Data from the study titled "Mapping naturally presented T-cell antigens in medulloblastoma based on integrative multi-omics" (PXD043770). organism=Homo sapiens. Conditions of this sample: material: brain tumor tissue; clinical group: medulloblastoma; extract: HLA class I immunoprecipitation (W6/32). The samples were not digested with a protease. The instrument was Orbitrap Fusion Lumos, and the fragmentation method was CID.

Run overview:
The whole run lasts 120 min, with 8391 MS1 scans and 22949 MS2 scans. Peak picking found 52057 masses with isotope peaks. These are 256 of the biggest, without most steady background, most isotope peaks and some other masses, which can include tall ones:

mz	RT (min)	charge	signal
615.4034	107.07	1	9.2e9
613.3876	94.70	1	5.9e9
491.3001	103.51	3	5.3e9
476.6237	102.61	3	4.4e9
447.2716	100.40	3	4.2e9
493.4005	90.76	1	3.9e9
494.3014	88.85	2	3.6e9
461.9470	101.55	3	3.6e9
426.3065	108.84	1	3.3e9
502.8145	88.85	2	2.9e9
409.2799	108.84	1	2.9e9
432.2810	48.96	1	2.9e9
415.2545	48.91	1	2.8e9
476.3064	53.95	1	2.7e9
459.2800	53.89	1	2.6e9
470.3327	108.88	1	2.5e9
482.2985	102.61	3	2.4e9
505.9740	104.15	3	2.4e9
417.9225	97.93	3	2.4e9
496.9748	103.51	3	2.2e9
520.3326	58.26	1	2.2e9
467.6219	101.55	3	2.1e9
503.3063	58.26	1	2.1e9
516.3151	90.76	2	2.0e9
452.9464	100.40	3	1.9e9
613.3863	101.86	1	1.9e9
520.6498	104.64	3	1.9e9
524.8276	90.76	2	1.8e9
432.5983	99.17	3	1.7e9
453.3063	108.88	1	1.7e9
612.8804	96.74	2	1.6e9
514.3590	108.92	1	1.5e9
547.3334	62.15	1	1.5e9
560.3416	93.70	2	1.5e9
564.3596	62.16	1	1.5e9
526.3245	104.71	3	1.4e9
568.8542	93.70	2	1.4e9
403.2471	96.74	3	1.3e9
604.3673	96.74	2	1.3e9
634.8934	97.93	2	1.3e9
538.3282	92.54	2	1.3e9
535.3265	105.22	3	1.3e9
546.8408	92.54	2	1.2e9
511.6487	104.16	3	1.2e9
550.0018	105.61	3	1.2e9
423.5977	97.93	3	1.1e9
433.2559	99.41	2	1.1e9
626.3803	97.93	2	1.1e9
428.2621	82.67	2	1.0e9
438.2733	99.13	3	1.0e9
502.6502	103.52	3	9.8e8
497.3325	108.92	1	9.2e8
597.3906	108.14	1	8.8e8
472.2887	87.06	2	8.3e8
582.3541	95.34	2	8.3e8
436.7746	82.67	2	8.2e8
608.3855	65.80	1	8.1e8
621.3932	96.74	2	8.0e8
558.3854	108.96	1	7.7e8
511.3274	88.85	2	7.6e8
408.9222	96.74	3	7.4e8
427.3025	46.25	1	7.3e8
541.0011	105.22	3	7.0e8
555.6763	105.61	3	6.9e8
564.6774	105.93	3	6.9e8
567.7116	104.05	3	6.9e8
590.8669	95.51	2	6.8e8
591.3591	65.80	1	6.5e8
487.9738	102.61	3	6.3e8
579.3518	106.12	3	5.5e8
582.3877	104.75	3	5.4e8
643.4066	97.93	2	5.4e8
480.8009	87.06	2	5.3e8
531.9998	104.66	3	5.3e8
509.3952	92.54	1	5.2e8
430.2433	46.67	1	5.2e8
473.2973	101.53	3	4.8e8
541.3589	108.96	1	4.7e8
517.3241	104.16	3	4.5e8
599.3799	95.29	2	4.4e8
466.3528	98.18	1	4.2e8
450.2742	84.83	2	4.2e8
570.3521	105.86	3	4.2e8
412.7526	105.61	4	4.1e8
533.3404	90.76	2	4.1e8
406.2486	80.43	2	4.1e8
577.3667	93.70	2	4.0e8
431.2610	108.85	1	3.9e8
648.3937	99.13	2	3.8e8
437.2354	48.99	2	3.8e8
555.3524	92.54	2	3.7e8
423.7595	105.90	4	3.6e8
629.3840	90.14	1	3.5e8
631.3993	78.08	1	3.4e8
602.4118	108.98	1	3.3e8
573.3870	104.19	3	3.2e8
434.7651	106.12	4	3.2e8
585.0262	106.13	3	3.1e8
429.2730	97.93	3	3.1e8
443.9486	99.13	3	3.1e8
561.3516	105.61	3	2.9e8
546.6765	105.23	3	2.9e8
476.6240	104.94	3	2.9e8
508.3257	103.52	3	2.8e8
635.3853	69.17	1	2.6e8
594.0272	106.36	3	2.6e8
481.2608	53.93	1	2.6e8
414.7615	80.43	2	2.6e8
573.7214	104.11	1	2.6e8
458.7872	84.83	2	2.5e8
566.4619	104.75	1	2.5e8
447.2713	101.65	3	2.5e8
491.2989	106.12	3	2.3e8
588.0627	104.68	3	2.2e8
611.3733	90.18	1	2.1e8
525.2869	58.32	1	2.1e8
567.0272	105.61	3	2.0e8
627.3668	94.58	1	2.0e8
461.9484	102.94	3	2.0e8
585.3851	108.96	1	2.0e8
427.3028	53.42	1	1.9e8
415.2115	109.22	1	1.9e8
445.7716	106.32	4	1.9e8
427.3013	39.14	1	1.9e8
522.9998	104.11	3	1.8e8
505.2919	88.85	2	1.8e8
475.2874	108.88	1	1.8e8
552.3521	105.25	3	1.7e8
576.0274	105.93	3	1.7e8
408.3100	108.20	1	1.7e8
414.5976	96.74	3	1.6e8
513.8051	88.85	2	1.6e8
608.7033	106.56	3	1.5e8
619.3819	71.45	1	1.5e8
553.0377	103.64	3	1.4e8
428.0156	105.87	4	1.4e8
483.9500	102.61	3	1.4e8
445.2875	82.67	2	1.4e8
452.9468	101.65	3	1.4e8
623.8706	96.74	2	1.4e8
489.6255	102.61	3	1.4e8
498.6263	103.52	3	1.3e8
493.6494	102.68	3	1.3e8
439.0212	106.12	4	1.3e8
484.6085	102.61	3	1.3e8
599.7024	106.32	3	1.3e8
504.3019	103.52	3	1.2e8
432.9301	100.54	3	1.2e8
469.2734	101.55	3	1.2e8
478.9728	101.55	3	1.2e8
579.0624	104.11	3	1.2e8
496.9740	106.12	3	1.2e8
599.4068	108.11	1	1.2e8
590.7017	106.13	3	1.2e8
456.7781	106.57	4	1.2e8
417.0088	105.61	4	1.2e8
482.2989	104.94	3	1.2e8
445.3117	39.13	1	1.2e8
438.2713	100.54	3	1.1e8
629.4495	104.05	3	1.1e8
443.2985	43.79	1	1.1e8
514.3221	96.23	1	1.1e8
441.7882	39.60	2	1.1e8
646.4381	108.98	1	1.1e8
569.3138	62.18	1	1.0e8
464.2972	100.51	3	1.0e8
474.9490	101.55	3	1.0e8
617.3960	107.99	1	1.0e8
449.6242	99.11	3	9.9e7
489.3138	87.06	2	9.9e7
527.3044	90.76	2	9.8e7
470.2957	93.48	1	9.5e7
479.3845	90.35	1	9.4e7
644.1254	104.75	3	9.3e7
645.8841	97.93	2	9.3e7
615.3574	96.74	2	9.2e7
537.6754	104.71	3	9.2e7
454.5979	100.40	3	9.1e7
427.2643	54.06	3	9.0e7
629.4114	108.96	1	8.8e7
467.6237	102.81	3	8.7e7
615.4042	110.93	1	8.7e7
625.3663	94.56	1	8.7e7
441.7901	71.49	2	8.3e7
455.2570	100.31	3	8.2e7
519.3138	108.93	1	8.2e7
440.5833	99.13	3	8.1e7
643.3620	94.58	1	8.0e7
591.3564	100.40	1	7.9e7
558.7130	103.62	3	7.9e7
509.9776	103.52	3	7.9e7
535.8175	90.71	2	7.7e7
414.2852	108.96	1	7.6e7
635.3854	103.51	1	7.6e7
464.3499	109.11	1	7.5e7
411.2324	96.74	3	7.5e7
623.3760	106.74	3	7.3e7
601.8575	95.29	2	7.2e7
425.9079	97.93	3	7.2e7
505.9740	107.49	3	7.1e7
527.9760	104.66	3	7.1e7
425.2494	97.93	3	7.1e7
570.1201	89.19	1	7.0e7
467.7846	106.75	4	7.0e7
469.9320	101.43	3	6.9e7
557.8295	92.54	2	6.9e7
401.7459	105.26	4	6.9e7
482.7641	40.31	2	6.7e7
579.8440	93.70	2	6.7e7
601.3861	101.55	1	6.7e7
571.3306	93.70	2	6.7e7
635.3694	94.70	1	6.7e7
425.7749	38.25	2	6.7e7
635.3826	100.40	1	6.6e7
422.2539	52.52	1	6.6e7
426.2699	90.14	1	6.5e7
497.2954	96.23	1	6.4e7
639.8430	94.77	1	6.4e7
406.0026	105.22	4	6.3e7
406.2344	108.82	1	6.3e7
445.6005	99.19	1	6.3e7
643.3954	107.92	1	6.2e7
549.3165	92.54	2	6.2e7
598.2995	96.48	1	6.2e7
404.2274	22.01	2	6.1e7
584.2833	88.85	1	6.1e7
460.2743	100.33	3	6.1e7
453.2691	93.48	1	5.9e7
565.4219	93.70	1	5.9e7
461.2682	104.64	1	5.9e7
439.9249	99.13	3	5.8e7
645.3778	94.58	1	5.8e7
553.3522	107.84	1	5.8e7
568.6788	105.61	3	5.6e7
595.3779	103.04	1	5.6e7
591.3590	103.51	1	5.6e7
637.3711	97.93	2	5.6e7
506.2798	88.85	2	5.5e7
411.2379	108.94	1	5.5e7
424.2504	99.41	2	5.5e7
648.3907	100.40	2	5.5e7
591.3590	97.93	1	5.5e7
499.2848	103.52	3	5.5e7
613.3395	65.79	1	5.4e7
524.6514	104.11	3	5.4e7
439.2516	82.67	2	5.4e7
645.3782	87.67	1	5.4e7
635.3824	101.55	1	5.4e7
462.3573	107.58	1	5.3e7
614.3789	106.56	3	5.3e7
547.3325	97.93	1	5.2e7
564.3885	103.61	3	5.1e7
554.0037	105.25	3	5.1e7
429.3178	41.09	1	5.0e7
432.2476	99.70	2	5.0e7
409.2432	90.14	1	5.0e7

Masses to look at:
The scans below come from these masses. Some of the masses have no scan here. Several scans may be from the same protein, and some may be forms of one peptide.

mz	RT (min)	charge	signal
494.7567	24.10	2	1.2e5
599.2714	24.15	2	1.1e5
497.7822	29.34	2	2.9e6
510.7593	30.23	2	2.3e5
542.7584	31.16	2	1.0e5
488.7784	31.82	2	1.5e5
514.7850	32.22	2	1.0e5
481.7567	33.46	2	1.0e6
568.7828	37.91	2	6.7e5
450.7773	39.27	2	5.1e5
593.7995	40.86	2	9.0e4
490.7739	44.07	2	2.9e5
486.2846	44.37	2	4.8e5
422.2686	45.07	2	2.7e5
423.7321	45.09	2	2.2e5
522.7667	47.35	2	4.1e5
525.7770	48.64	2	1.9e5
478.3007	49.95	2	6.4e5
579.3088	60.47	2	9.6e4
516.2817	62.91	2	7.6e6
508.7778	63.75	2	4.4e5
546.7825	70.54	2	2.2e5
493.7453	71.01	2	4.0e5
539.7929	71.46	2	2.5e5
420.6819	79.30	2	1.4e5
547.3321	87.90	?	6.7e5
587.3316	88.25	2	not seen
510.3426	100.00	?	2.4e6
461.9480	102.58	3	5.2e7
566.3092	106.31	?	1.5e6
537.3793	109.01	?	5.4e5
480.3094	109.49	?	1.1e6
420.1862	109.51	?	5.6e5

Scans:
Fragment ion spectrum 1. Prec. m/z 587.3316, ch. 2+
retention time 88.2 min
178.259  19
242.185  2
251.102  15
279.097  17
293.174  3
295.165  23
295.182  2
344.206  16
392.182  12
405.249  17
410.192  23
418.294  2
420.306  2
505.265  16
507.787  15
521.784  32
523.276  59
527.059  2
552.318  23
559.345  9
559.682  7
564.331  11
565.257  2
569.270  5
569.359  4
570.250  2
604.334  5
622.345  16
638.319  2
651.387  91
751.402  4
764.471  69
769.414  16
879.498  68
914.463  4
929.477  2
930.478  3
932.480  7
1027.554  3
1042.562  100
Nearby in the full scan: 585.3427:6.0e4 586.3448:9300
Best match: KLYFVLDYI
P(correct): 99%
Fragment annotation: 242.185 = b2, 251.102 = int. DY-CO, 279.097 = int. DY, 295.165 = y2, 392.182 = y3-H2O, 405.249 = b3, 410.192 = y3, 505.265 = y4-H2O, 521.784 = b8 2+, 523.276 = y4, 552.318 = b4, 604.334 = y5-H2O, 622.345 = y5, 651.387 = b5, 751.402 = y6-H2O, 764.471 = b6, 769.414 = y6, 879.498 = b7, 914.463 = y7-H2O, 932.480 = y7, 1027.554 = y8-H2O, 1042.562 = b8

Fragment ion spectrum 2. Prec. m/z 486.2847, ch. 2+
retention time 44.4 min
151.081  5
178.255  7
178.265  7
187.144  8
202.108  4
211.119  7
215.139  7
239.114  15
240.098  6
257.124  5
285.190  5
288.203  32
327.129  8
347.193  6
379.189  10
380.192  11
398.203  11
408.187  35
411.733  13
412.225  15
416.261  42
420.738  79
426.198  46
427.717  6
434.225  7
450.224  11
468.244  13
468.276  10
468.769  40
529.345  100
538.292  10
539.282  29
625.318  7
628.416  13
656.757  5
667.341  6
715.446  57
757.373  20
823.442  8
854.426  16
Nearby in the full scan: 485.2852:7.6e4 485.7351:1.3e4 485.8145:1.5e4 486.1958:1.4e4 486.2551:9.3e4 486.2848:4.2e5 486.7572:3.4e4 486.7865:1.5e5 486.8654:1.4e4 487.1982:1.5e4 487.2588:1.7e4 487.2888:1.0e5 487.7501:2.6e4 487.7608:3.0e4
Best match: QQSVLQRI
P(correct): 99%
Fragment annotation: 239.114 = b2-H2O, 240.098 = b2-NH3, 257.124 = b2, 288.203 = y2, 327.129 = b3-NH3, 411.733 = b7-H2O 2+, 412.225 = b7-NH3 2+, 416.261 = y3, 420.738 = b7 2+, 426.198 = b4-NH3, 529.345 = y4, 539.282 = b5-NH3, 628.416 = y5, 667.341 = b6-NH3, 715.446 = y6, 823.442 = b7-NH3
Probably co-isolated: TLPPESTQV (2+), giving 215.139 = b2, 347.193 = y3, 434.225 = y4, 625.318 = b6, 757.373 = y7, 854.426 = b8

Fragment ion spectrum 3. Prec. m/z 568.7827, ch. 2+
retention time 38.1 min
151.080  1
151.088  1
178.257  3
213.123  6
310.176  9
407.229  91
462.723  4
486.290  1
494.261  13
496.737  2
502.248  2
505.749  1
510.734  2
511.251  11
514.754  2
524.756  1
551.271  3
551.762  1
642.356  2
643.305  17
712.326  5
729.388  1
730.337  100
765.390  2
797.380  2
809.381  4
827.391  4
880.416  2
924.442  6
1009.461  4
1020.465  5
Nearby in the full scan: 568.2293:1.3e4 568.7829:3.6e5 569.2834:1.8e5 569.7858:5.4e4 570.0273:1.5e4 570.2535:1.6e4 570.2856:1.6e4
Best match: REDEISPPPP
P(correct): 99%
Fragment annotation: 213.123 = y2, 310.176 = y3, 407.229 = y4, 462.723 = b8 2+, 494.261 = y5, 502.248 = b9-H2O 2+, 511.251 = b9 2+, 643.305 = b5, 712.326 = b6-H2O, 730.337 = b6, 809.381 = b7-H2O, 827.391 = b7, 924.442 = b8

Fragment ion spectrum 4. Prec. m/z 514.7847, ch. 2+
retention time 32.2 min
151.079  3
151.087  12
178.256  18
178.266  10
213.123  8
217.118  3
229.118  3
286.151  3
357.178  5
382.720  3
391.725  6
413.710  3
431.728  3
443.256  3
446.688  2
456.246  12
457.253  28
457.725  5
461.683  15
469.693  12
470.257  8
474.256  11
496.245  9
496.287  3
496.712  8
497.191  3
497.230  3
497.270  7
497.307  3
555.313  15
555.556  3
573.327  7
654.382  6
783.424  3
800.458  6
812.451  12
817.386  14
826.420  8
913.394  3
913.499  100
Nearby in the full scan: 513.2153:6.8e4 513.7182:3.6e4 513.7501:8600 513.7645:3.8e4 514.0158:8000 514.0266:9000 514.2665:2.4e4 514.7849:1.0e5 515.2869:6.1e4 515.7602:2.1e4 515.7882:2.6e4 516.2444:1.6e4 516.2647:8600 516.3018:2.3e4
Best match: VEQVVKETP
P(correct): 99%
Fragment annotation: 217.118 = y2, 229.118 = b2, 357.178 = b3, 391.725 = y7-H2O 2+, 456.246 = b4, 457.253 = b8 2+, 474.256 = y4, 555.313 = b5, 573.327 = y5, 654.382 = y6-H2O, 783.424 = y7-NH3, 800.458 = y7, 812.451 = b7, 913.499 = b8

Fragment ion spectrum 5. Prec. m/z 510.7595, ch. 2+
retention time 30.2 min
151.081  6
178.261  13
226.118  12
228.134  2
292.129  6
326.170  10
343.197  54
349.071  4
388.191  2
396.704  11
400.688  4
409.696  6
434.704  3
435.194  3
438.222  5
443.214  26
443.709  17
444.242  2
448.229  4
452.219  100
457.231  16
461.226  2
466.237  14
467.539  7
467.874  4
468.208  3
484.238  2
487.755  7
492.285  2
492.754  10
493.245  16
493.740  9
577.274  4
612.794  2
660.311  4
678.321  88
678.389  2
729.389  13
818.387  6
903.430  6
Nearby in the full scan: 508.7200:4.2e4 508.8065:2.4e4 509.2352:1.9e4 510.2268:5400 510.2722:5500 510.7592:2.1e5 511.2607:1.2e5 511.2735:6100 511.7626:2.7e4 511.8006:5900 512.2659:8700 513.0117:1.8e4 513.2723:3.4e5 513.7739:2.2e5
Best match: YQRETPQV
P(correct): 99%
Fragment annotation: 226.118 = int. PQ, 228.134 = y2-H2O, 292.129 = b2, 326.170 = y3-NH3, 343.197 = y3, 388.191 = b6 2+, 443.214 = b7-H2O 2+, 443.709 = b7-NH3 2+, 444.242 = y4, 448.229 = b3, 452.219 = b7 2+, 577.274 = b4, 660.311 = b5-H2O, 678.321 = b5, 729.389 = y6, 903.430 = b7

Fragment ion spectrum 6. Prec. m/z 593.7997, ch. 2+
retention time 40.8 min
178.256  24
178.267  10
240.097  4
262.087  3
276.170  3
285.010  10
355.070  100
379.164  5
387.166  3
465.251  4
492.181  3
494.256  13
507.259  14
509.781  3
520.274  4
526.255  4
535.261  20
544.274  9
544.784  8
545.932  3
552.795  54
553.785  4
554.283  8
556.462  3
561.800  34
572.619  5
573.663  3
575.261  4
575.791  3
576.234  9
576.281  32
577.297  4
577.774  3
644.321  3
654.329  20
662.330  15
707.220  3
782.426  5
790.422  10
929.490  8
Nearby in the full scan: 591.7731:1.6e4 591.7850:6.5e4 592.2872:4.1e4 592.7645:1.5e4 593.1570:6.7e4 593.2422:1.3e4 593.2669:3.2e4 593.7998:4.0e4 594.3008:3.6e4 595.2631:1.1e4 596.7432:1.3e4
Best match: EQFKFKNM[Oxidation]V
P(correct): 99%
Fragment annotation: 240.097 = b2-H2O, 379.164 = y3, 387.166 = b3-H2O, 465.251 = y7 2+, 507.259 = y4, 526.255 = b8-H2O 2+, 535.261 = b8 2+, 561.800 = precursor-CH4SO 2+, 654.329 = y5, 662.330 = b5-H2O, 782.426 = y6, 790.422 = b6-H2O, 929.490 = y7

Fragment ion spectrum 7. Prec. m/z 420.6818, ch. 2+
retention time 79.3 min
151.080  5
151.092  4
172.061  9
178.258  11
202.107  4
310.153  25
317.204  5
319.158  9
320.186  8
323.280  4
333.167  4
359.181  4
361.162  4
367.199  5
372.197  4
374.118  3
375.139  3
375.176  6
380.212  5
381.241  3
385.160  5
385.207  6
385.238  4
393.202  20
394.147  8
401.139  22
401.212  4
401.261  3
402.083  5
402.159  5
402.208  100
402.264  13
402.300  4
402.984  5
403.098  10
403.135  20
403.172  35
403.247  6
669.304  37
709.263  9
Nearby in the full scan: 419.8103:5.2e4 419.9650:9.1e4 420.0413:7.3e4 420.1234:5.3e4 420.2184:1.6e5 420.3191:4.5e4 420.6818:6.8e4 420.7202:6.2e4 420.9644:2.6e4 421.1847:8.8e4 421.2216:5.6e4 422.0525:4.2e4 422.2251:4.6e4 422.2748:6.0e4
Best match: no reliable match

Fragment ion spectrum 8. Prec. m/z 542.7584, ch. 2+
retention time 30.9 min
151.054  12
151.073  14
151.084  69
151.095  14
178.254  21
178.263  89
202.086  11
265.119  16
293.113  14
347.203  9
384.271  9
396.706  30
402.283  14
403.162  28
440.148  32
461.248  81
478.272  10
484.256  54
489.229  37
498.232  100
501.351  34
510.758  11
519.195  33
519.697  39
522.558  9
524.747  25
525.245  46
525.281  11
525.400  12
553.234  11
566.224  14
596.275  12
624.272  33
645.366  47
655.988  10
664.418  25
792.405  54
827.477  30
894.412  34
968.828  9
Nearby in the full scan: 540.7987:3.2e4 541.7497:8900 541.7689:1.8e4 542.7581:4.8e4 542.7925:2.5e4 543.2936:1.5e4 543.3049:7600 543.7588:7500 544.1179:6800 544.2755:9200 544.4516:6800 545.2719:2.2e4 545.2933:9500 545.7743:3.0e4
Best match: YEM[Oxidation]LANRTA
P(correct): 99%
Fragment annotation: 265.119 = a2, 293.113 = b2, 347.203 = y3, 396.706 = y7 2+, 440.148 = b3, 461.248 = y4, 489.229 = b8-H2O 2+, 498.232 = b8 2+, 510.758 = precursor-CH4SO 2+, 553.234 = b4, 596.275 = a5, 624.272 = b5, 645.366 = y6, 792.405 = y7, 894.412 = b7
Probably co-isolated: EQYYVRKV (2+), giving 402.283 = y3, 501.351 = y4, 664.418 = y5, 827.477 = y6

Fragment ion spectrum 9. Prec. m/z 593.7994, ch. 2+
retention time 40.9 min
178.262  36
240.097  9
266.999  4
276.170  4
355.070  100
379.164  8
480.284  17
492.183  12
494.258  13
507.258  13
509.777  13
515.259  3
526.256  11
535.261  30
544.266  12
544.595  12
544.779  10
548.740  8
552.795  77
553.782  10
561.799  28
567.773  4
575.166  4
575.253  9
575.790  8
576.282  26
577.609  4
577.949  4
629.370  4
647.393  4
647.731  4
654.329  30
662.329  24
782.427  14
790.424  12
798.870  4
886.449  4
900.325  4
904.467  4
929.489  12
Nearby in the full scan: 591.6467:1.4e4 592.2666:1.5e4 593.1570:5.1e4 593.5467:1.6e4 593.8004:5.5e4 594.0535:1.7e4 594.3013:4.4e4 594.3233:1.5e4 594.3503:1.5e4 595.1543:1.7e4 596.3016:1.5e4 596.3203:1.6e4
The same precursor as scan 6 and at about the same time. Shared peaks include that scan's b8 2+, y3, y4, y5, y6 and y7.
Best match: EQFKFKNM[Oxidation]V
P(correct): 99%
Fragment annotation: 240.097 = b2-H2O, 379.164 = y3, 507.258 = y4, 515.259 = b4-H2O, 526.256 = b8-H2O 2+, 535.261 = b8 2+, 561.799 = precursor-CH4SO 2+, 654.329 = y5, 662.329 = b5-H2O, 782.427 = y6, 790.424 = b6-H2O, 904.467 = b7-H2O, 929.489 = y7

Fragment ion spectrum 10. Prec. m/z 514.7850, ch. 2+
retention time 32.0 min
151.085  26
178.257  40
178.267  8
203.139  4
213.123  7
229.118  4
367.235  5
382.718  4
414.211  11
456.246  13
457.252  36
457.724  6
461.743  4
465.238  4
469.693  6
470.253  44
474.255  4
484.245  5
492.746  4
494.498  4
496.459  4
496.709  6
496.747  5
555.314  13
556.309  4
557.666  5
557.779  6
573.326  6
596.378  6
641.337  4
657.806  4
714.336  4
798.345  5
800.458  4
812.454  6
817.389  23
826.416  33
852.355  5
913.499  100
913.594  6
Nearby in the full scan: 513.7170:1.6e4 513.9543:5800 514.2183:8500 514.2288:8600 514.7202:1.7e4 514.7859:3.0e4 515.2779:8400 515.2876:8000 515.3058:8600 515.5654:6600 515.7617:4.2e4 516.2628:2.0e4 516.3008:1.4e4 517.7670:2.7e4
Same precursor as scan 4 and at about the same time. Recurring here: that scan's b4, b5, b7, b8, b8 2+, y4, y5 and y7.
Best match: VEQVVKETP
P(correct): 99%
Fragment annotation: 229.118 = b2, 456.246 = b4, 457.252 = b8 2+, 474.255 = y4, 555.314 = b5, 573.326 = y5, 800.458 = y7, 812.454 = b7, 913.499 = b8

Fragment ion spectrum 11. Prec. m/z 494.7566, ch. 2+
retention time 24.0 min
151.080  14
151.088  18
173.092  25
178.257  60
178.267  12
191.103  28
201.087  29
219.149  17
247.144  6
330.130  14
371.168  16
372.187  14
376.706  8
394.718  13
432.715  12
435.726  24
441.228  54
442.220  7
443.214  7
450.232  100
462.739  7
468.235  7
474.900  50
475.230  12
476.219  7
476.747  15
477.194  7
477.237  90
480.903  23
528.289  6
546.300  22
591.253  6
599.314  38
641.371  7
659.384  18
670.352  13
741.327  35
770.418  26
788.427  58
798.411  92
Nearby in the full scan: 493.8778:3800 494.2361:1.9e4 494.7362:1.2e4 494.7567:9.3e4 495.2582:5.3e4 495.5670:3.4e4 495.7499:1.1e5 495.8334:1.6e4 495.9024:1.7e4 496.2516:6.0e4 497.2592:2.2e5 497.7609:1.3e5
Best match: AEELRAQTA
P(correct): 99%
Fragment annotation: 173.092 = a2, 191.103 = y2, 201.087 = b2, 330.130 = b3, 372.187 = y4-H2O, 394.718 = y7 2+, 441.228 = b8-H2O 2+, 443.214 = b4, 450.232 = b8 2+, 528.289 = y5-H2O, 546.300 = y5, 599.314 = b5, 641.371 = y6-H2O, 659.384 = y6, 670.352 = b6, 770.418 = y7-H2O, 788.427 = y7, 798.411 = b7

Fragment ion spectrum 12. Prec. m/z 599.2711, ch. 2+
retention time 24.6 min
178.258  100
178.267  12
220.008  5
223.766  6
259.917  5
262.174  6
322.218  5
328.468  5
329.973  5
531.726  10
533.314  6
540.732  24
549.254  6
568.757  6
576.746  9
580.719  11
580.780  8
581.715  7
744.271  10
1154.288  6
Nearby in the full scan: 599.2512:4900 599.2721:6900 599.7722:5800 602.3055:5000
Best match: no confident match

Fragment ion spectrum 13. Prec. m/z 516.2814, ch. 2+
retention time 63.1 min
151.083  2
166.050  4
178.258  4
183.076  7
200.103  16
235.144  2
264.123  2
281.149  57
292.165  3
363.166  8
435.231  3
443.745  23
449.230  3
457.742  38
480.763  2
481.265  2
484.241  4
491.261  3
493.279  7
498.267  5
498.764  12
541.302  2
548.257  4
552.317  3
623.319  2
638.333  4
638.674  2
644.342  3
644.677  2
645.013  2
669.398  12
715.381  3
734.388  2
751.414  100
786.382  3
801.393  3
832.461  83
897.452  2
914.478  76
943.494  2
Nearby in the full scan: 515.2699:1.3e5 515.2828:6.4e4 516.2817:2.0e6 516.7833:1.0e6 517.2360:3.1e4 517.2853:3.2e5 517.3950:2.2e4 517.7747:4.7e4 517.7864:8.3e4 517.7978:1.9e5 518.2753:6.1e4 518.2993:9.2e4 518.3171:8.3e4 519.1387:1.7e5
Best match: AQYKFIYV
P(correct): 99%
Fragment annotation: 183.076 = b2-NH3, 200.103 = b2, 281.149 = y2, 292.165 = int. YK, 363.166 = b3, 449.230 = b7-NH3 2+, 457.742 = b7 2+, 480.763 = y7 2+, 481.265 = y7 2+ 13C, 491.261 = b4, 541.302 = y4, 552.317 = int. YKFI, 638.333 = b5, 669.398 = y5, 734.388 = b6-NH3, 751.414 = b6, 832.461 = y6, 897.452 = b7-NH3, 914.478 = b7, 943.494 = y7-NH3

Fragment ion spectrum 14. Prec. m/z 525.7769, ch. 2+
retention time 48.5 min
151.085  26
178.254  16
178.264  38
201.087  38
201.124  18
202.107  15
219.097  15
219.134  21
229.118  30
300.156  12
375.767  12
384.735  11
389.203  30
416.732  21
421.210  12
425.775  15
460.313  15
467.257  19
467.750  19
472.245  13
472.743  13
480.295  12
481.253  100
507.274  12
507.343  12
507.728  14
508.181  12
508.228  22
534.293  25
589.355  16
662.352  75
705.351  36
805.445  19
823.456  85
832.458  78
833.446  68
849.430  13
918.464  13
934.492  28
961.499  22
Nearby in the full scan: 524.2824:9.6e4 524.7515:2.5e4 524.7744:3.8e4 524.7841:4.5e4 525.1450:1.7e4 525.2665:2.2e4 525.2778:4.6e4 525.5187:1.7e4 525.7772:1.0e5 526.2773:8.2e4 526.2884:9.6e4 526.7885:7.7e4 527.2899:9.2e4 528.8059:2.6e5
Best match: KEYLQGLEA
P(correct): 99%
Fragment annotation: 201.087 = y2-H2O, 219.097 = y2, 300.156 = int. GLE, 389.203 = y4, 416.732 = b7 2+, 421.210 = b3, 472.245 = b8-H2O 2+, 472.743 = b8-NH3 2+, 481.253 = b8 2+, 534.293 = b4, 662.352 = b5, 832.458 = b7, 961.499 = b8
Probably co-isolated: VEYAELKTV (2+), giving 219.134 = y2, 229.118 = b2, 460.313 = y4, 589.355 = y5, 705.351 = b6, 823.456 = y7, 833.446 = b7, 934.492 = b8

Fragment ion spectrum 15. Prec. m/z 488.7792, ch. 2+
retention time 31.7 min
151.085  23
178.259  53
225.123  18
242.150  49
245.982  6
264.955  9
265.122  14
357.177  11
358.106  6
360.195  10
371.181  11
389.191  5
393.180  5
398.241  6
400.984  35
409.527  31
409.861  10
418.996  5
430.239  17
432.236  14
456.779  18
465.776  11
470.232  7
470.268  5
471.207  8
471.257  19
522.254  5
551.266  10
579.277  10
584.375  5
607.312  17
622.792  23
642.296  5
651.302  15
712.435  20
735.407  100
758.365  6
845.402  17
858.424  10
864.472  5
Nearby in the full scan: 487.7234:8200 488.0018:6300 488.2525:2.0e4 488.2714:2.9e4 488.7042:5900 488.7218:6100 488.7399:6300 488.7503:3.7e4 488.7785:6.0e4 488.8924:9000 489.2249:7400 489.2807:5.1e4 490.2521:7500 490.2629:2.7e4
Best match: IQKTIQM[Oxidation]V
P(correct): 99%
Fragment annotation: 225.123 = b2-NH3, 242.150 = b2, 265.122 = y2, 393.180 = y3, 430.239 = b7 2+, 432.236 = y7 2+, 456.779 = precursor-CH4SO 2+, 584.375 = b5, 607.312 = y5, 712.435 = b6, 735.407 = y6

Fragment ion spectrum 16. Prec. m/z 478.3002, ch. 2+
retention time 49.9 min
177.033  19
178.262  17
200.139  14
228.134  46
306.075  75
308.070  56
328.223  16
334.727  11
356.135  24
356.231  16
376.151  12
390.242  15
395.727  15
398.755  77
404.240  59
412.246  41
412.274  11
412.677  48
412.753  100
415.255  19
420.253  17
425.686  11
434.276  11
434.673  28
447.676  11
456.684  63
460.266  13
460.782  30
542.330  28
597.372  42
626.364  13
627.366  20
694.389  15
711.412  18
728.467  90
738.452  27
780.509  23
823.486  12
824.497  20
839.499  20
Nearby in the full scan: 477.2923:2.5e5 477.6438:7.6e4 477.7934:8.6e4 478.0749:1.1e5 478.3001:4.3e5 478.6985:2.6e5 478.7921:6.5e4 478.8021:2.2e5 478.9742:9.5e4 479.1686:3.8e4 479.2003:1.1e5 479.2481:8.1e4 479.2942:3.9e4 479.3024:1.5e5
Best match: VQKLQNII
P(correct): 99%
Fragment annotation: 200.139 = a2, 228.134 = b2, 356.231 = b3, 404.240 = b7-NH3 2+, 412.753 = b7 2+, 420.253 = y7-NH3 2+, 597.372 = b5, 694.389 = b6-NH3, 711.412 = b6, 728.467 = y6, 824.497 = b7, 839.499 = y7-NH3

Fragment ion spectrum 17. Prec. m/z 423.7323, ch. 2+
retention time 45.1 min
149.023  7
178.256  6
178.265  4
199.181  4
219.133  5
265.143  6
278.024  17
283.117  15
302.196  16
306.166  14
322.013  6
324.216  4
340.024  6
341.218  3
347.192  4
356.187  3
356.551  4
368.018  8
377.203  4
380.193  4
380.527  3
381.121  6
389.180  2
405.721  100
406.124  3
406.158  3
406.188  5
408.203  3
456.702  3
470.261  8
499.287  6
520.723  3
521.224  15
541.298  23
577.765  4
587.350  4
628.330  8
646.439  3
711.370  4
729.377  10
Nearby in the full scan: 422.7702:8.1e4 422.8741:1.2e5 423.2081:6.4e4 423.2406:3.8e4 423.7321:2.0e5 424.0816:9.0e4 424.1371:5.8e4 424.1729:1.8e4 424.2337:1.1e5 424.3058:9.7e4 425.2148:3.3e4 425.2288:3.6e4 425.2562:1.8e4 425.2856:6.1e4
Best match: VQIEASTV
P(correct): 95%
Fragment annotation: 219.133 = y2, 306.166 = y3, 341.218 = b3, 377.203 = y4, 470.261 = b4, 541.298 = b5, 628.330 = b6, 711.370 = b7-H2O, 729.377 = b7

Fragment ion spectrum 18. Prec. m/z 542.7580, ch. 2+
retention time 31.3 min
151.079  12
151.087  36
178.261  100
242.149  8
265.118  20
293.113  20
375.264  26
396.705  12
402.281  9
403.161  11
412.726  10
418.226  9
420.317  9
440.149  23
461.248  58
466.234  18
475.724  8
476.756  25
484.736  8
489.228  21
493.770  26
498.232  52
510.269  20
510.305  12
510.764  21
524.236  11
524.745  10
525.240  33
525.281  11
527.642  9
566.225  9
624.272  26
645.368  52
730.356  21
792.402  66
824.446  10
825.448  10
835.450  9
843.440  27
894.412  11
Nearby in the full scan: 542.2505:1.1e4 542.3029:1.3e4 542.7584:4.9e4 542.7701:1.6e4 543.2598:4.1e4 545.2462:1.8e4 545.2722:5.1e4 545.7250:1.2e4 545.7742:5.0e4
Same precursor as scan 8 and at about the same time. Recurring here: scan 8's b3, b5, b7, b8 2+, y4, y6, y7 and y7 2+.
Best match: YEM[Oxidation]LANRTA
P(correct): 99%
Fragment annotation: 265.118 = a2, 293.113 = b2, 396.705 = y7 2+, 440.149 = b3, 461.248 = y4, 489.228 = b8-H2O 2+, 498.232 = b8 2+, 624.272 = b5, 645.368 = y6, 792.402 = y7, 894.412 = b7

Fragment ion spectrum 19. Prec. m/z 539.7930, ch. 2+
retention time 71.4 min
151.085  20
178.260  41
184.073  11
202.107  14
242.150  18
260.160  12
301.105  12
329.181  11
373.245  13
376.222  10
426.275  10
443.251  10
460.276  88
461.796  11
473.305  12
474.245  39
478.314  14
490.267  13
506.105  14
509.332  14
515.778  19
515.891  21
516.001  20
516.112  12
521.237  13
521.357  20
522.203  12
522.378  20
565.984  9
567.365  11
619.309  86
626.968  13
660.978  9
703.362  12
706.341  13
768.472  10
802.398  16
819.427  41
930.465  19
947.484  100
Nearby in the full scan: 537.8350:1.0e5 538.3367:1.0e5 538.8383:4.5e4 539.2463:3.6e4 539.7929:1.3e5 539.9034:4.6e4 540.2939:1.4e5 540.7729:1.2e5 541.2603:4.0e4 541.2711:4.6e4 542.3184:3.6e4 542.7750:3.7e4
Best match: VLYNESLQL
P(correct): 99%
Fragment annotation: 242.150 = y2-H2O, 260.160 = y2, 329.181 = int. SLQ, 373.245 = y3, 376.222 = b3, 443.251 = y4-NH3, 460.276 = y4, 490.267 = b4, 619.309 = b5, 703.362 = y6, 706.341 = b6, 802.398 = b7-NH3, 819.427 = b7, 930.465 = b8-NH3, 947.484 = b8

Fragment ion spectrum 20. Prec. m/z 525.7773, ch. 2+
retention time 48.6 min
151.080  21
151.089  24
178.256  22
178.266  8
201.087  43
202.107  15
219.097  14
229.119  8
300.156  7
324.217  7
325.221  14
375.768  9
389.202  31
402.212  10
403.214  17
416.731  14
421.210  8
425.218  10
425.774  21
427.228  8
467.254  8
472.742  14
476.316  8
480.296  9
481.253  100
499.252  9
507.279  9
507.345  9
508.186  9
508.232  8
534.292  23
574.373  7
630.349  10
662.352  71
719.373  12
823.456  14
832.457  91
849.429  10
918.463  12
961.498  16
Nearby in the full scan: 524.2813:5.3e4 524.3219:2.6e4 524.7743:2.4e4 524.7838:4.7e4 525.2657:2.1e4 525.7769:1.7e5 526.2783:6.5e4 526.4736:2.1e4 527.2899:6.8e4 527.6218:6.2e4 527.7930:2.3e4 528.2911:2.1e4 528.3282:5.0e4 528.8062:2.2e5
The same precursor as scan 14 and at about the same time. Shared peaks include scan 14's b4, b5, b7, b7 2+, b8, b8 2+, y2 and y4.
Best match: KEYLQGLEA
P(correct): 99%
Fragment annotation: 201.087 = y2-H2O, 219.097 = y2, 300.156 = int. GLE, 389.202 = y4, 416.731 = b7 2+, 421.210 = b3, 472.742 = b8-NH3 2+, 481.253 = b8 2+, 499.252 = y5-H2O, 534.292 = b4, 630.349 = y6, 662.352 = b5, 719.373 = b6, 832.457 = b7, 961.498 = b8

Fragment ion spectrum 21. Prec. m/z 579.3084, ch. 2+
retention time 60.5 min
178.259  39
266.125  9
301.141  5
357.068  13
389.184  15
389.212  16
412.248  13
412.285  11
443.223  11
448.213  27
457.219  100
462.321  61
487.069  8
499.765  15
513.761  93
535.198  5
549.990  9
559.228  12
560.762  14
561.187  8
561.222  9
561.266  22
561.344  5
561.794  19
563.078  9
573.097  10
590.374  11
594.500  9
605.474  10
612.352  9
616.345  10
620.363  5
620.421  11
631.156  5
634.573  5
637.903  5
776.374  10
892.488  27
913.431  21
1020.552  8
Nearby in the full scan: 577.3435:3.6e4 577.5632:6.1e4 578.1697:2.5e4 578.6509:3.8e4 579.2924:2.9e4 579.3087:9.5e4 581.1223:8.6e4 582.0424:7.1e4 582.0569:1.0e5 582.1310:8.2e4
Best match: HQYIFSHIL
P(correct): 99%
Fragment annotation: 266.125 = b2, 448.213 = b7-H2O 2+, 457.219 = b7 2+, 513.761 = b8 2+, 616.345 = y5, 776.374 = b6, 892.488 = y7, 913.431 = b7, 1020.552 = y8

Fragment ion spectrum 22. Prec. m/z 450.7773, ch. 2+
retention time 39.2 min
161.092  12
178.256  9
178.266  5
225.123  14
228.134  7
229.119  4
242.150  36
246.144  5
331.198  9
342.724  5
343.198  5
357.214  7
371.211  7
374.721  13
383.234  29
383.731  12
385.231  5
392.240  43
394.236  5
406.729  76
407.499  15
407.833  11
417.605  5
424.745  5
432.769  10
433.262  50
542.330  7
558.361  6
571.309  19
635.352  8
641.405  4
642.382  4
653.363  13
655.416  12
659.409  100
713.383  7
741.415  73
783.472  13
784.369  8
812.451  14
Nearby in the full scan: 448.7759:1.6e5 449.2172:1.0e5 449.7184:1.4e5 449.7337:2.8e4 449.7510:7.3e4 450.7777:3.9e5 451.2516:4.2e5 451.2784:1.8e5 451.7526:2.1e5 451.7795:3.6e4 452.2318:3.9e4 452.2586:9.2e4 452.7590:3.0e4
Best match: IQTKALQV
P(correct): 99%
Fragment annotation: 225.123 = b2-NH3, 228.134 = y2-H2O, 229.119 = y2-NH3, 242.150 = b2, 246.144 = y2, 343.198 = b3, 383.234 = b7-H2O 2+, 383.731 = b7-NH3 2+, 385.231 = y7-H2O 2+, 392.240 = b7 2+, 394.236 = y7 2+, 542.330 = b5, 558.361 = y5, 642.382 = y6-NH3, 655.416 = b6, 659.409 = y6, 783.472 = b7
Probably co-isolated: KEVDVGLAA (2+), giving 161.092 = y2, 331.198 = y4, 357.214 = b3, 571.309 = b5, 741.415 = b7, 812.451 = b8

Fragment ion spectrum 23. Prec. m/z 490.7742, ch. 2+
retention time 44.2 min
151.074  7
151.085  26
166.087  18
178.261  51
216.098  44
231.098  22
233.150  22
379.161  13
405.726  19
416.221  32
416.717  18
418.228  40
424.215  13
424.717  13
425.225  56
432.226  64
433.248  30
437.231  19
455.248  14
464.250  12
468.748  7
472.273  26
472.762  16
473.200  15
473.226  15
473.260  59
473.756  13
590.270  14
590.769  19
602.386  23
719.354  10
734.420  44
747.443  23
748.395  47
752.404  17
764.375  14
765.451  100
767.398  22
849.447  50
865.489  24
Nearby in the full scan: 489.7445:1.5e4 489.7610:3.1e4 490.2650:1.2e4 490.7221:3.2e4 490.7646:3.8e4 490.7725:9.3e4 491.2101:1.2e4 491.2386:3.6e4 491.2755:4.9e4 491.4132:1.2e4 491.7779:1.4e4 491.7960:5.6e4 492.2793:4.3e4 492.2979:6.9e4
Best match: SQYKQLTI
P(correct): 98%
Fragment annotation: 216.098 = b2, 233.150 = y2, 379.161 = b3, 416.221 = b7-H2O 2+, 416.717 = b7-NH3 2+, 425.225 = b7 2+, 602.386 = y5, 747.443 = y6-H2O, 748.395 = b6, 765.451 = y6, 849.447 = b7

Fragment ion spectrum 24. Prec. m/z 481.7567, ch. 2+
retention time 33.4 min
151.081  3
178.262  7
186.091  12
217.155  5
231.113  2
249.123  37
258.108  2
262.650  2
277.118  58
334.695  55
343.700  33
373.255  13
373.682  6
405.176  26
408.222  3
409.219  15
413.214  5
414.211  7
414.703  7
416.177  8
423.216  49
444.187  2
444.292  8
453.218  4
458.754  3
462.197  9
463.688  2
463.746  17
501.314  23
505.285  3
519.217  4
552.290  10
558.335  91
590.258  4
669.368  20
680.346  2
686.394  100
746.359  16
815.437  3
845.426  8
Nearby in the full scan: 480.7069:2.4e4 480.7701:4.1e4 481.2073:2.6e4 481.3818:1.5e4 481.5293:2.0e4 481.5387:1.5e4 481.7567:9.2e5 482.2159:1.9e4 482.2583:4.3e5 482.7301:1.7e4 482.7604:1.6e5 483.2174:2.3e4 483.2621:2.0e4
Best match: FEQGGARVV
P(correct): 99%
Fragment annotation: 217.155 = y2, 249.123 = a2, 258.108 = int. EQ, 277.118 = b2, 343.700 = y7 2+, 373.255 = y3, 373.682 = b7 2+, 405.176 = b3, 408.222 = y8 2+, 414.211 = b8-H2O 2+, 414.703 = b8-NH3 2+, 423.216 = b8 2+, 444.187 = b4-H2O, 444.292 = y4, 462.197 = b4, 501.314 = y5, 519.217 = b5, 558.335 = y6, 590.258 = b6, 669.368 = y7-NH3, 686.394 = y7, 746.359 = b7, 815.437 = y8, 845.426 = b8

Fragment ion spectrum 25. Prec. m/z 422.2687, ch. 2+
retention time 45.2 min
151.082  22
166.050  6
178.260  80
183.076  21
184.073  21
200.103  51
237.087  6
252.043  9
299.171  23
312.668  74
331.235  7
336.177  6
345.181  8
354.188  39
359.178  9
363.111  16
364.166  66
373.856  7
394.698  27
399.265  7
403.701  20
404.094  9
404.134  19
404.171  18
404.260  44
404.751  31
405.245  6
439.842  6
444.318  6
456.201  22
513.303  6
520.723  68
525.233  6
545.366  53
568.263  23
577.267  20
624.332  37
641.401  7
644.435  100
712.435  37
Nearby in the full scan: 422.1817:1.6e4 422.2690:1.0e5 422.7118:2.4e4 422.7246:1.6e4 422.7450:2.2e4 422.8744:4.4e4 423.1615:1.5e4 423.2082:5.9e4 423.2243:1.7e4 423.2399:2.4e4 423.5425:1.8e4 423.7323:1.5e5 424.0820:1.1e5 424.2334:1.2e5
Best match: AQVTLKAI
P(correct): 99%
Fragment annotation: 183.076 = b2-NH3, 200.103 = b2, 299.171 = b3, 331.235 = y3, 444.318 = y4, 513.303 = b5, 545.366 = y5, 641.401 = b6, 644.435 = y6, 712.435 = b7

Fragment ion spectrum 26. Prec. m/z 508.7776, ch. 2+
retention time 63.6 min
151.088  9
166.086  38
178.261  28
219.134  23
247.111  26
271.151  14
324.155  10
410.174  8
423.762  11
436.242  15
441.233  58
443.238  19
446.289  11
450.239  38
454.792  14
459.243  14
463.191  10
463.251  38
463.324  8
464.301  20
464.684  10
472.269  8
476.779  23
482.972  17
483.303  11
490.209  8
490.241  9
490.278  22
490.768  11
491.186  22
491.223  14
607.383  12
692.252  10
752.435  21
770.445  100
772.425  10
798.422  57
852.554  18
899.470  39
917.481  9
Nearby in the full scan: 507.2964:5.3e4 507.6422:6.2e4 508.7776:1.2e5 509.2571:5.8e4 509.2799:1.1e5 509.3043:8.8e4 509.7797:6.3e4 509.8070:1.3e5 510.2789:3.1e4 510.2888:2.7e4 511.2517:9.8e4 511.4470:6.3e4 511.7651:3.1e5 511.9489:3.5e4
Best match: VM[Oxidation]YKFLTV
P(correct): 99%
Fragment annotation: 219.134 = y2, 247.111 = b2, 410.174 = b3, 441.233 = b7-H2O 2+, 450.239 = b7 2+, 459.243 = y7 2+, 476.779 = precursor-CH4SO 2+, 607.383 = y5, 752.435 = y6-H2O, 770.445 = y6, 798.422 = b6, 899.470 = b7, 917.481 = y7

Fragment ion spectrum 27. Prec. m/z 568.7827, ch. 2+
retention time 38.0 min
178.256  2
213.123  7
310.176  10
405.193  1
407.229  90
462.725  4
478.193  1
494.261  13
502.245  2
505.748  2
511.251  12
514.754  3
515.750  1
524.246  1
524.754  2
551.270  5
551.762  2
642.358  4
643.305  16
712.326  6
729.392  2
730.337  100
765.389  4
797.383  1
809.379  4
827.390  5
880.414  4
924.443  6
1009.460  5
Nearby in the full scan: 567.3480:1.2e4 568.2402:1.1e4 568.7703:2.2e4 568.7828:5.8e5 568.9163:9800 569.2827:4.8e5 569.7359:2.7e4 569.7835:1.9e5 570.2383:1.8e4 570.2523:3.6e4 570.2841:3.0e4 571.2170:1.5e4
The same precursor as scan 3 and at about the same time. The peaks in common include that scan's b7, b8, b8 2+, b9 2+, y2, y3, y4 and y5.
Best match: REDEISPPPP
P(correct): 99%
Fragment annotation: 213.123 = y2, 310.176 = y3, 405.193 = b7-H2O 2+, 407.229 = y4, 462.725 = b8 2+, 494.261 = y5, 502.245 = b9-H2O 2+, 511.251 = b9 2+, 643.305 = b5, 712.326 = b6-H2O, 730.337 = b6, 809.379 = b7-H2O, 827.390 = b7, 924.443 = b8

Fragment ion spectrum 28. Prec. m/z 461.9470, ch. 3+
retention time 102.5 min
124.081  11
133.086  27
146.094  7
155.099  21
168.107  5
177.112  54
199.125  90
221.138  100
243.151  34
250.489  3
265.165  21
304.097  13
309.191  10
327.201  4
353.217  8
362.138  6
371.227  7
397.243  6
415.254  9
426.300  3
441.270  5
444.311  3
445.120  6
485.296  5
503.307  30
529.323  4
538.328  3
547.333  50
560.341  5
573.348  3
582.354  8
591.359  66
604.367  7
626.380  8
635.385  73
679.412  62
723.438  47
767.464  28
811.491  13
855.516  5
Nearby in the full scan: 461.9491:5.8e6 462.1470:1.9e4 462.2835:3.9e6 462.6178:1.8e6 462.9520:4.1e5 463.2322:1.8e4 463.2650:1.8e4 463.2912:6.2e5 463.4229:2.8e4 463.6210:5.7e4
Best match: no confident match

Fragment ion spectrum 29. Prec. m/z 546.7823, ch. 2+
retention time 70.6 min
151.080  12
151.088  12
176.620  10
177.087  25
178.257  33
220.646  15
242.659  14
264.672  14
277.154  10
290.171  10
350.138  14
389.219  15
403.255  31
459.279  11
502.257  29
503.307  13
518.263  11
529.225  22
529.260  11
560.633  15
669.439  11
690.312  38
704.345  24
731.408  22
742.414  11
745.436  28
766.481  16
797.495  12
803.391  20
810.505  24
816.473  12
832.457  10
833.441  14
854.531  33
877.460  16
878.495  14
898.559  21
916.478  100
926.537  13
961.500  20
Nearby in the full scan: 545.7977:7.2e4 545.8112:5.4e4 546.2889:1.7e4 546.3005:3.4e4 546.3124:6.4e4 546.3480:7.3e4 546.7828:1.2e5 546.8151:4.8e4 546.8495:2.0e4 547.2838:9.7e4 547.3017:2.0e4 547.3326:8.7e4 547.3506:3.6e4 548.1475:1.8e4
Best match: FLQEGDLISA
P(correct): 99%
Fragment annotation: 177.087 = y2, 290.171 = y3, 389.219 = b3, 403.255 = y4, 518.263 = b4, 690.312 = b6, 704.345 = y7, 803.391 = b7, 916.478 = b8

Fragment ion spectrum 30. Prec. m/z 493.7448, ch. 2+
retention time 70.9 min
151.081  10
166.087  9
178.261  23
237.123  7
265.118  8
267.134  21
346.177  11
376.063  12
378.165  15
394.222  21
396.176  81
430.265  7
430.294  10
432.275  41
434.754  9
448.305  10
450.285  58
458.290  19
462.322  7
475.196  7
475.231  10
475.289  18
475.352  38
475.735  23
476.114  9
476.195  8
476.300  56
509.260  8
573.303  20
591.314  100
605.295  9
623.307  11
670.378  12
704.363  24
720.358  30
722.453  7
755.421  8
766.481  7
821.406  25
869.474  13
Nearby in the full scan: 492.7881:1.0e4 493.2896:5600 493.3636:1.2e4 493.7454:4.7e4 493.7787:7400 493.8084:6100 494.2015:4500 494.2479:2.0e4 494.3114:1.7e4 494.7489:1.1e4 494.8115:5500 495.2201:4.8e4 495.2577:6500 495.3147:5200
Best match: YTVGGLETF
P(correct): 99%
Fragment annotation: 166.087 = y1, 237.123 = a2, 265.118 = b2, 267.134 = y2, 346.177 = b3-H2O, 378.165 = y3-H2O, 396.176 = y3, 509.260 = y4, 573.303 = b6-H2O, 591.314 = b6, 605.295 = y6-H2O, 623.307 = y6, 704.363 = y7-H2O, 720.358 = b7, 821.406 = b8

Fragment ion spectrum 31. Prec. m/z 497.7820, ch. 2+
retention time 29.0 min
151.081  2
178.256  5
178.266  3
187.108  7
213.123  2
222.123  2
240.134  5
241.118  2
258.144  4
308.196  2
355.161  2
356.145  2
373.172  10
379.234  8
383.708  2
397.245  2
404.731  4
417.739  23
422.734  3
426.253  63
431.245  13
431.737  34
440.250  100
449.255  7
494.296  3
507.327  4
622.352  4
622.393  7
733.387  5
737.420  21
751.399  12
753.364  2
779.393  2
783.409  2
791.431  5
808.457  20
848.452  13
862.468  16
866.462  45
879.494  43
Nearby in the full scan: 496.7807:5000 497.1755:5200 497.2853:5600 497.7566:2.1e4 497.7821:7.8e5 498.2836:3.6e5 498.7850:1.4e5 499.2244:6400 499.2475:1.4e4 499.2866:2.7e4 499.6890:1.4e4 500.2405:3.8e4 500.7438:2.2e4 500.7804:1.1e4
Best match: KEDKPPLAP
P(correct): 99%
Fragment annotation: 187.108 = y2, 240.134 = b2-H2O, 241.118 = b2-NH3, 258.144 = b2, 308.196 = int. PPL, 355.161 = b3-H2O, 356.145 = b3-NH3, 373.172 = b3, 379.234 = y4-H2O, 397.245 = y4, 404.731 = b7 2+, 431.245 = b8-H2O 2+, 431.737 = b8-NH3 2+, 440.250 = b8 2+, 494.296 = y5, 622.393 = y6, 737.420 = y7, 791.431 = b7-NH3, 808.457 = b7, 848.452 = y8-H2O, 862.468 = b8-NH3, 866.462 = y8, 879.494 = b8

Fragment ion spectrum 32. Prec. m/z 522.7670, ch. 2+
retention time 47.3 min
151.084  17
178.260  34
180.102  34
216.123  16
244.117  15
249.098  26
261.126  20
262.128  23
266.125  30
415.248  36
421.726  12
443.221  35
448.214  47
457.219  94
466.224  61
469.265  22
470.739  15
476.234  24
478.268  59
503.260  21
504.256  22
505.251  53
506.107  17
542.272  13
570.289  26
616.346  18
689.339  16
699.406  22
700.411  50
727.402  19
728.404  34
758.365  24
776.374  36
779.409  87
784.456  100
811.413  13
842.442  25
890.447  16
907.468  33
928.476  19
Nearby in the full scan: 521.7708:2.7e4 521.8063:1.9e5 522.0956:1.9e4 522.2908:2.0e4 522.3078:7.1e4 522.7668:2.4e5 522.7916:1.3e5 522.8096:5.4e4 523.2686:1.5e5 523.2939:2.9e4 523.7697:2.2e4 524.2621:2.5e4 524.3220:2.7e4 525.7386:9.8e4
Compared with scan 21, this peptide measures about 113.08 Da lighter. Shared peaks include that scan's b2, b6 and b7 2+. Moved by the same mass: that scan's y5 to 503.260 (y4 here), y7 to 779.409 (y6 here), y8 to 907.468 (y7 here).
Best match: HQYIFSHI
P(correct): 99%
Fragment annotation: 249.098 = b2-NH3, 266.125 = b2, 448.214 = b7-H2O 2+, 457.219 = b7 2+, 503.260 = y4, 542.272 = b4, 616.346 = y5, 689.339 = b5, 758.365 = b6-H2O, 776.374 = b6, 779.409 = y6, 890.447 = y7-NH3, 907.468 = y7

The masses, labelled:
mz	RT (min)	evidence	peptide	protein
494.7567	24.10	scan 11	AEELRAQTA	DICER1
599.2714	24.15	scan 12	no label	-
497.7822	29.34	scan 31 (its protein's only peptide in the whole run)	KEDKPPLAP	ATXN2L (rests on one peptide)
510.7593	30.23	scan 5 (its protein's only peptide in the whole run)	YQRETPQV	ZNF805 (or a close relative) (rests on one peptide)
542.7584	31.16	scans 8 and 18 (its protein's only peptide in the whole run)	YEM[Oxidation]LANRTA	SEC23B (rests on one peptide)
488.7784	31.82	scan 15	IQKTIQM[Oxidation]V	PTPN6
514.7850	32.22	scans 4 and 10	VEQVVKETP	RNF20
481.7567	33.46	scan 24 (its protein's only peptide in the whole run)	FEQGGARVV	ISCA2 (rests on one peptide)
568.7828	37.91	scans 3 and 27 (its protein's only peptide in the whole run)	REDEISPPPP	PRKAR1A (rests on one peptide)
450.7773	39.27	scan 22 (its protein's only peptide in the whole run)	IQTKALQV	AP2A1 (rests on one peptide)
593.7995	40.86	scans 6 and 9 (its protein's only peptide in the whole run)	EQFKFKNM[Oxidation]V	PSME3IP1 (rests on one peptide)
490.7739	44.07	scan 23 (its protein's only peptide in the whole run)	SQYKQLTI	VPS16 (rests on one peptide)
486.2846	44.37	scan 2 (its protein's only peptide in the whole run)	QQSVLQRI	SMC1A (rests on one peptide)
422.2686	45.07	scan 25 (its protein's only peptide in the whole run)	AQVTLKAI	MACROH2A2 (rests on one peptide)
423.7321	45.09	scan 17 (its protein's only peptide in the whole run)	VQIEASTV	SEPTIN2 (rests on one peptide)
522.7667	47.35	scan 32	HQYIFSHI	DICER1
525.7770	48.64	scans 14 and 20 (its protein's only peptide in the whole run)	KEYLQGLEA	ATF6B (rests on one peptide)
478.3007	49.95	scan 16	VQKLQNII	SSX2IP
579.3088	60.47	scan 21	HQYIFSHIL	DICER1
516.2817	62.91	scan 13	AQYKFIYV	PTPN6
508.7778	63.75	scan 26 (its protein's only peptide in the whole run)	VM[Oxidation]YKFLTV	CAV2 (rests on one peptide)
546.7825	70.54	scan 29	FLQEGDLISA	EXOSC2
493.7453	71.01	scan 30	YTVGGLETF	PTPN6
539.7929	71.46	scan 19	VLYNESLQL	RNF20
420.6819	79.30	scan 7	no label	-
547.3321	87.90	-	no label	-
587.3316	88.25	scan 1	KLYFVLDYI	SGK1
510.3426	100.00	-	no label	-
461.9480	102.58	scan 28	no label	-
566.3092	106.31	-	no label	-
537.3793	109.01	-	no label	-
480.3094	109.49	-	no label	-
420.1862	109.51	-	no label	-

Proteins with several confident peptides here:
- Scans 4, 10 and 19: 2 peptides of E3 ubiquitin-protein ligase BRE1A (RNF20, Q5VTR2). These scans cover residues 371-379 and 390-398 of its 975 residues.
- Scans 11, 21 and 32: 3 peptides of Endoribonuclease Dicer (DICER1, Q9UPY3). These scans cover residues 850-858 and 1067-1075 of its 1922 residues.
- Scans 13, 15 and 30: 3 peptides of Tyrosine-protein phosphatase non-receptor type 6 (PTPN6, P29350). These scans cover residues 176-184, 484-491 and 503-510 of its 595 residues.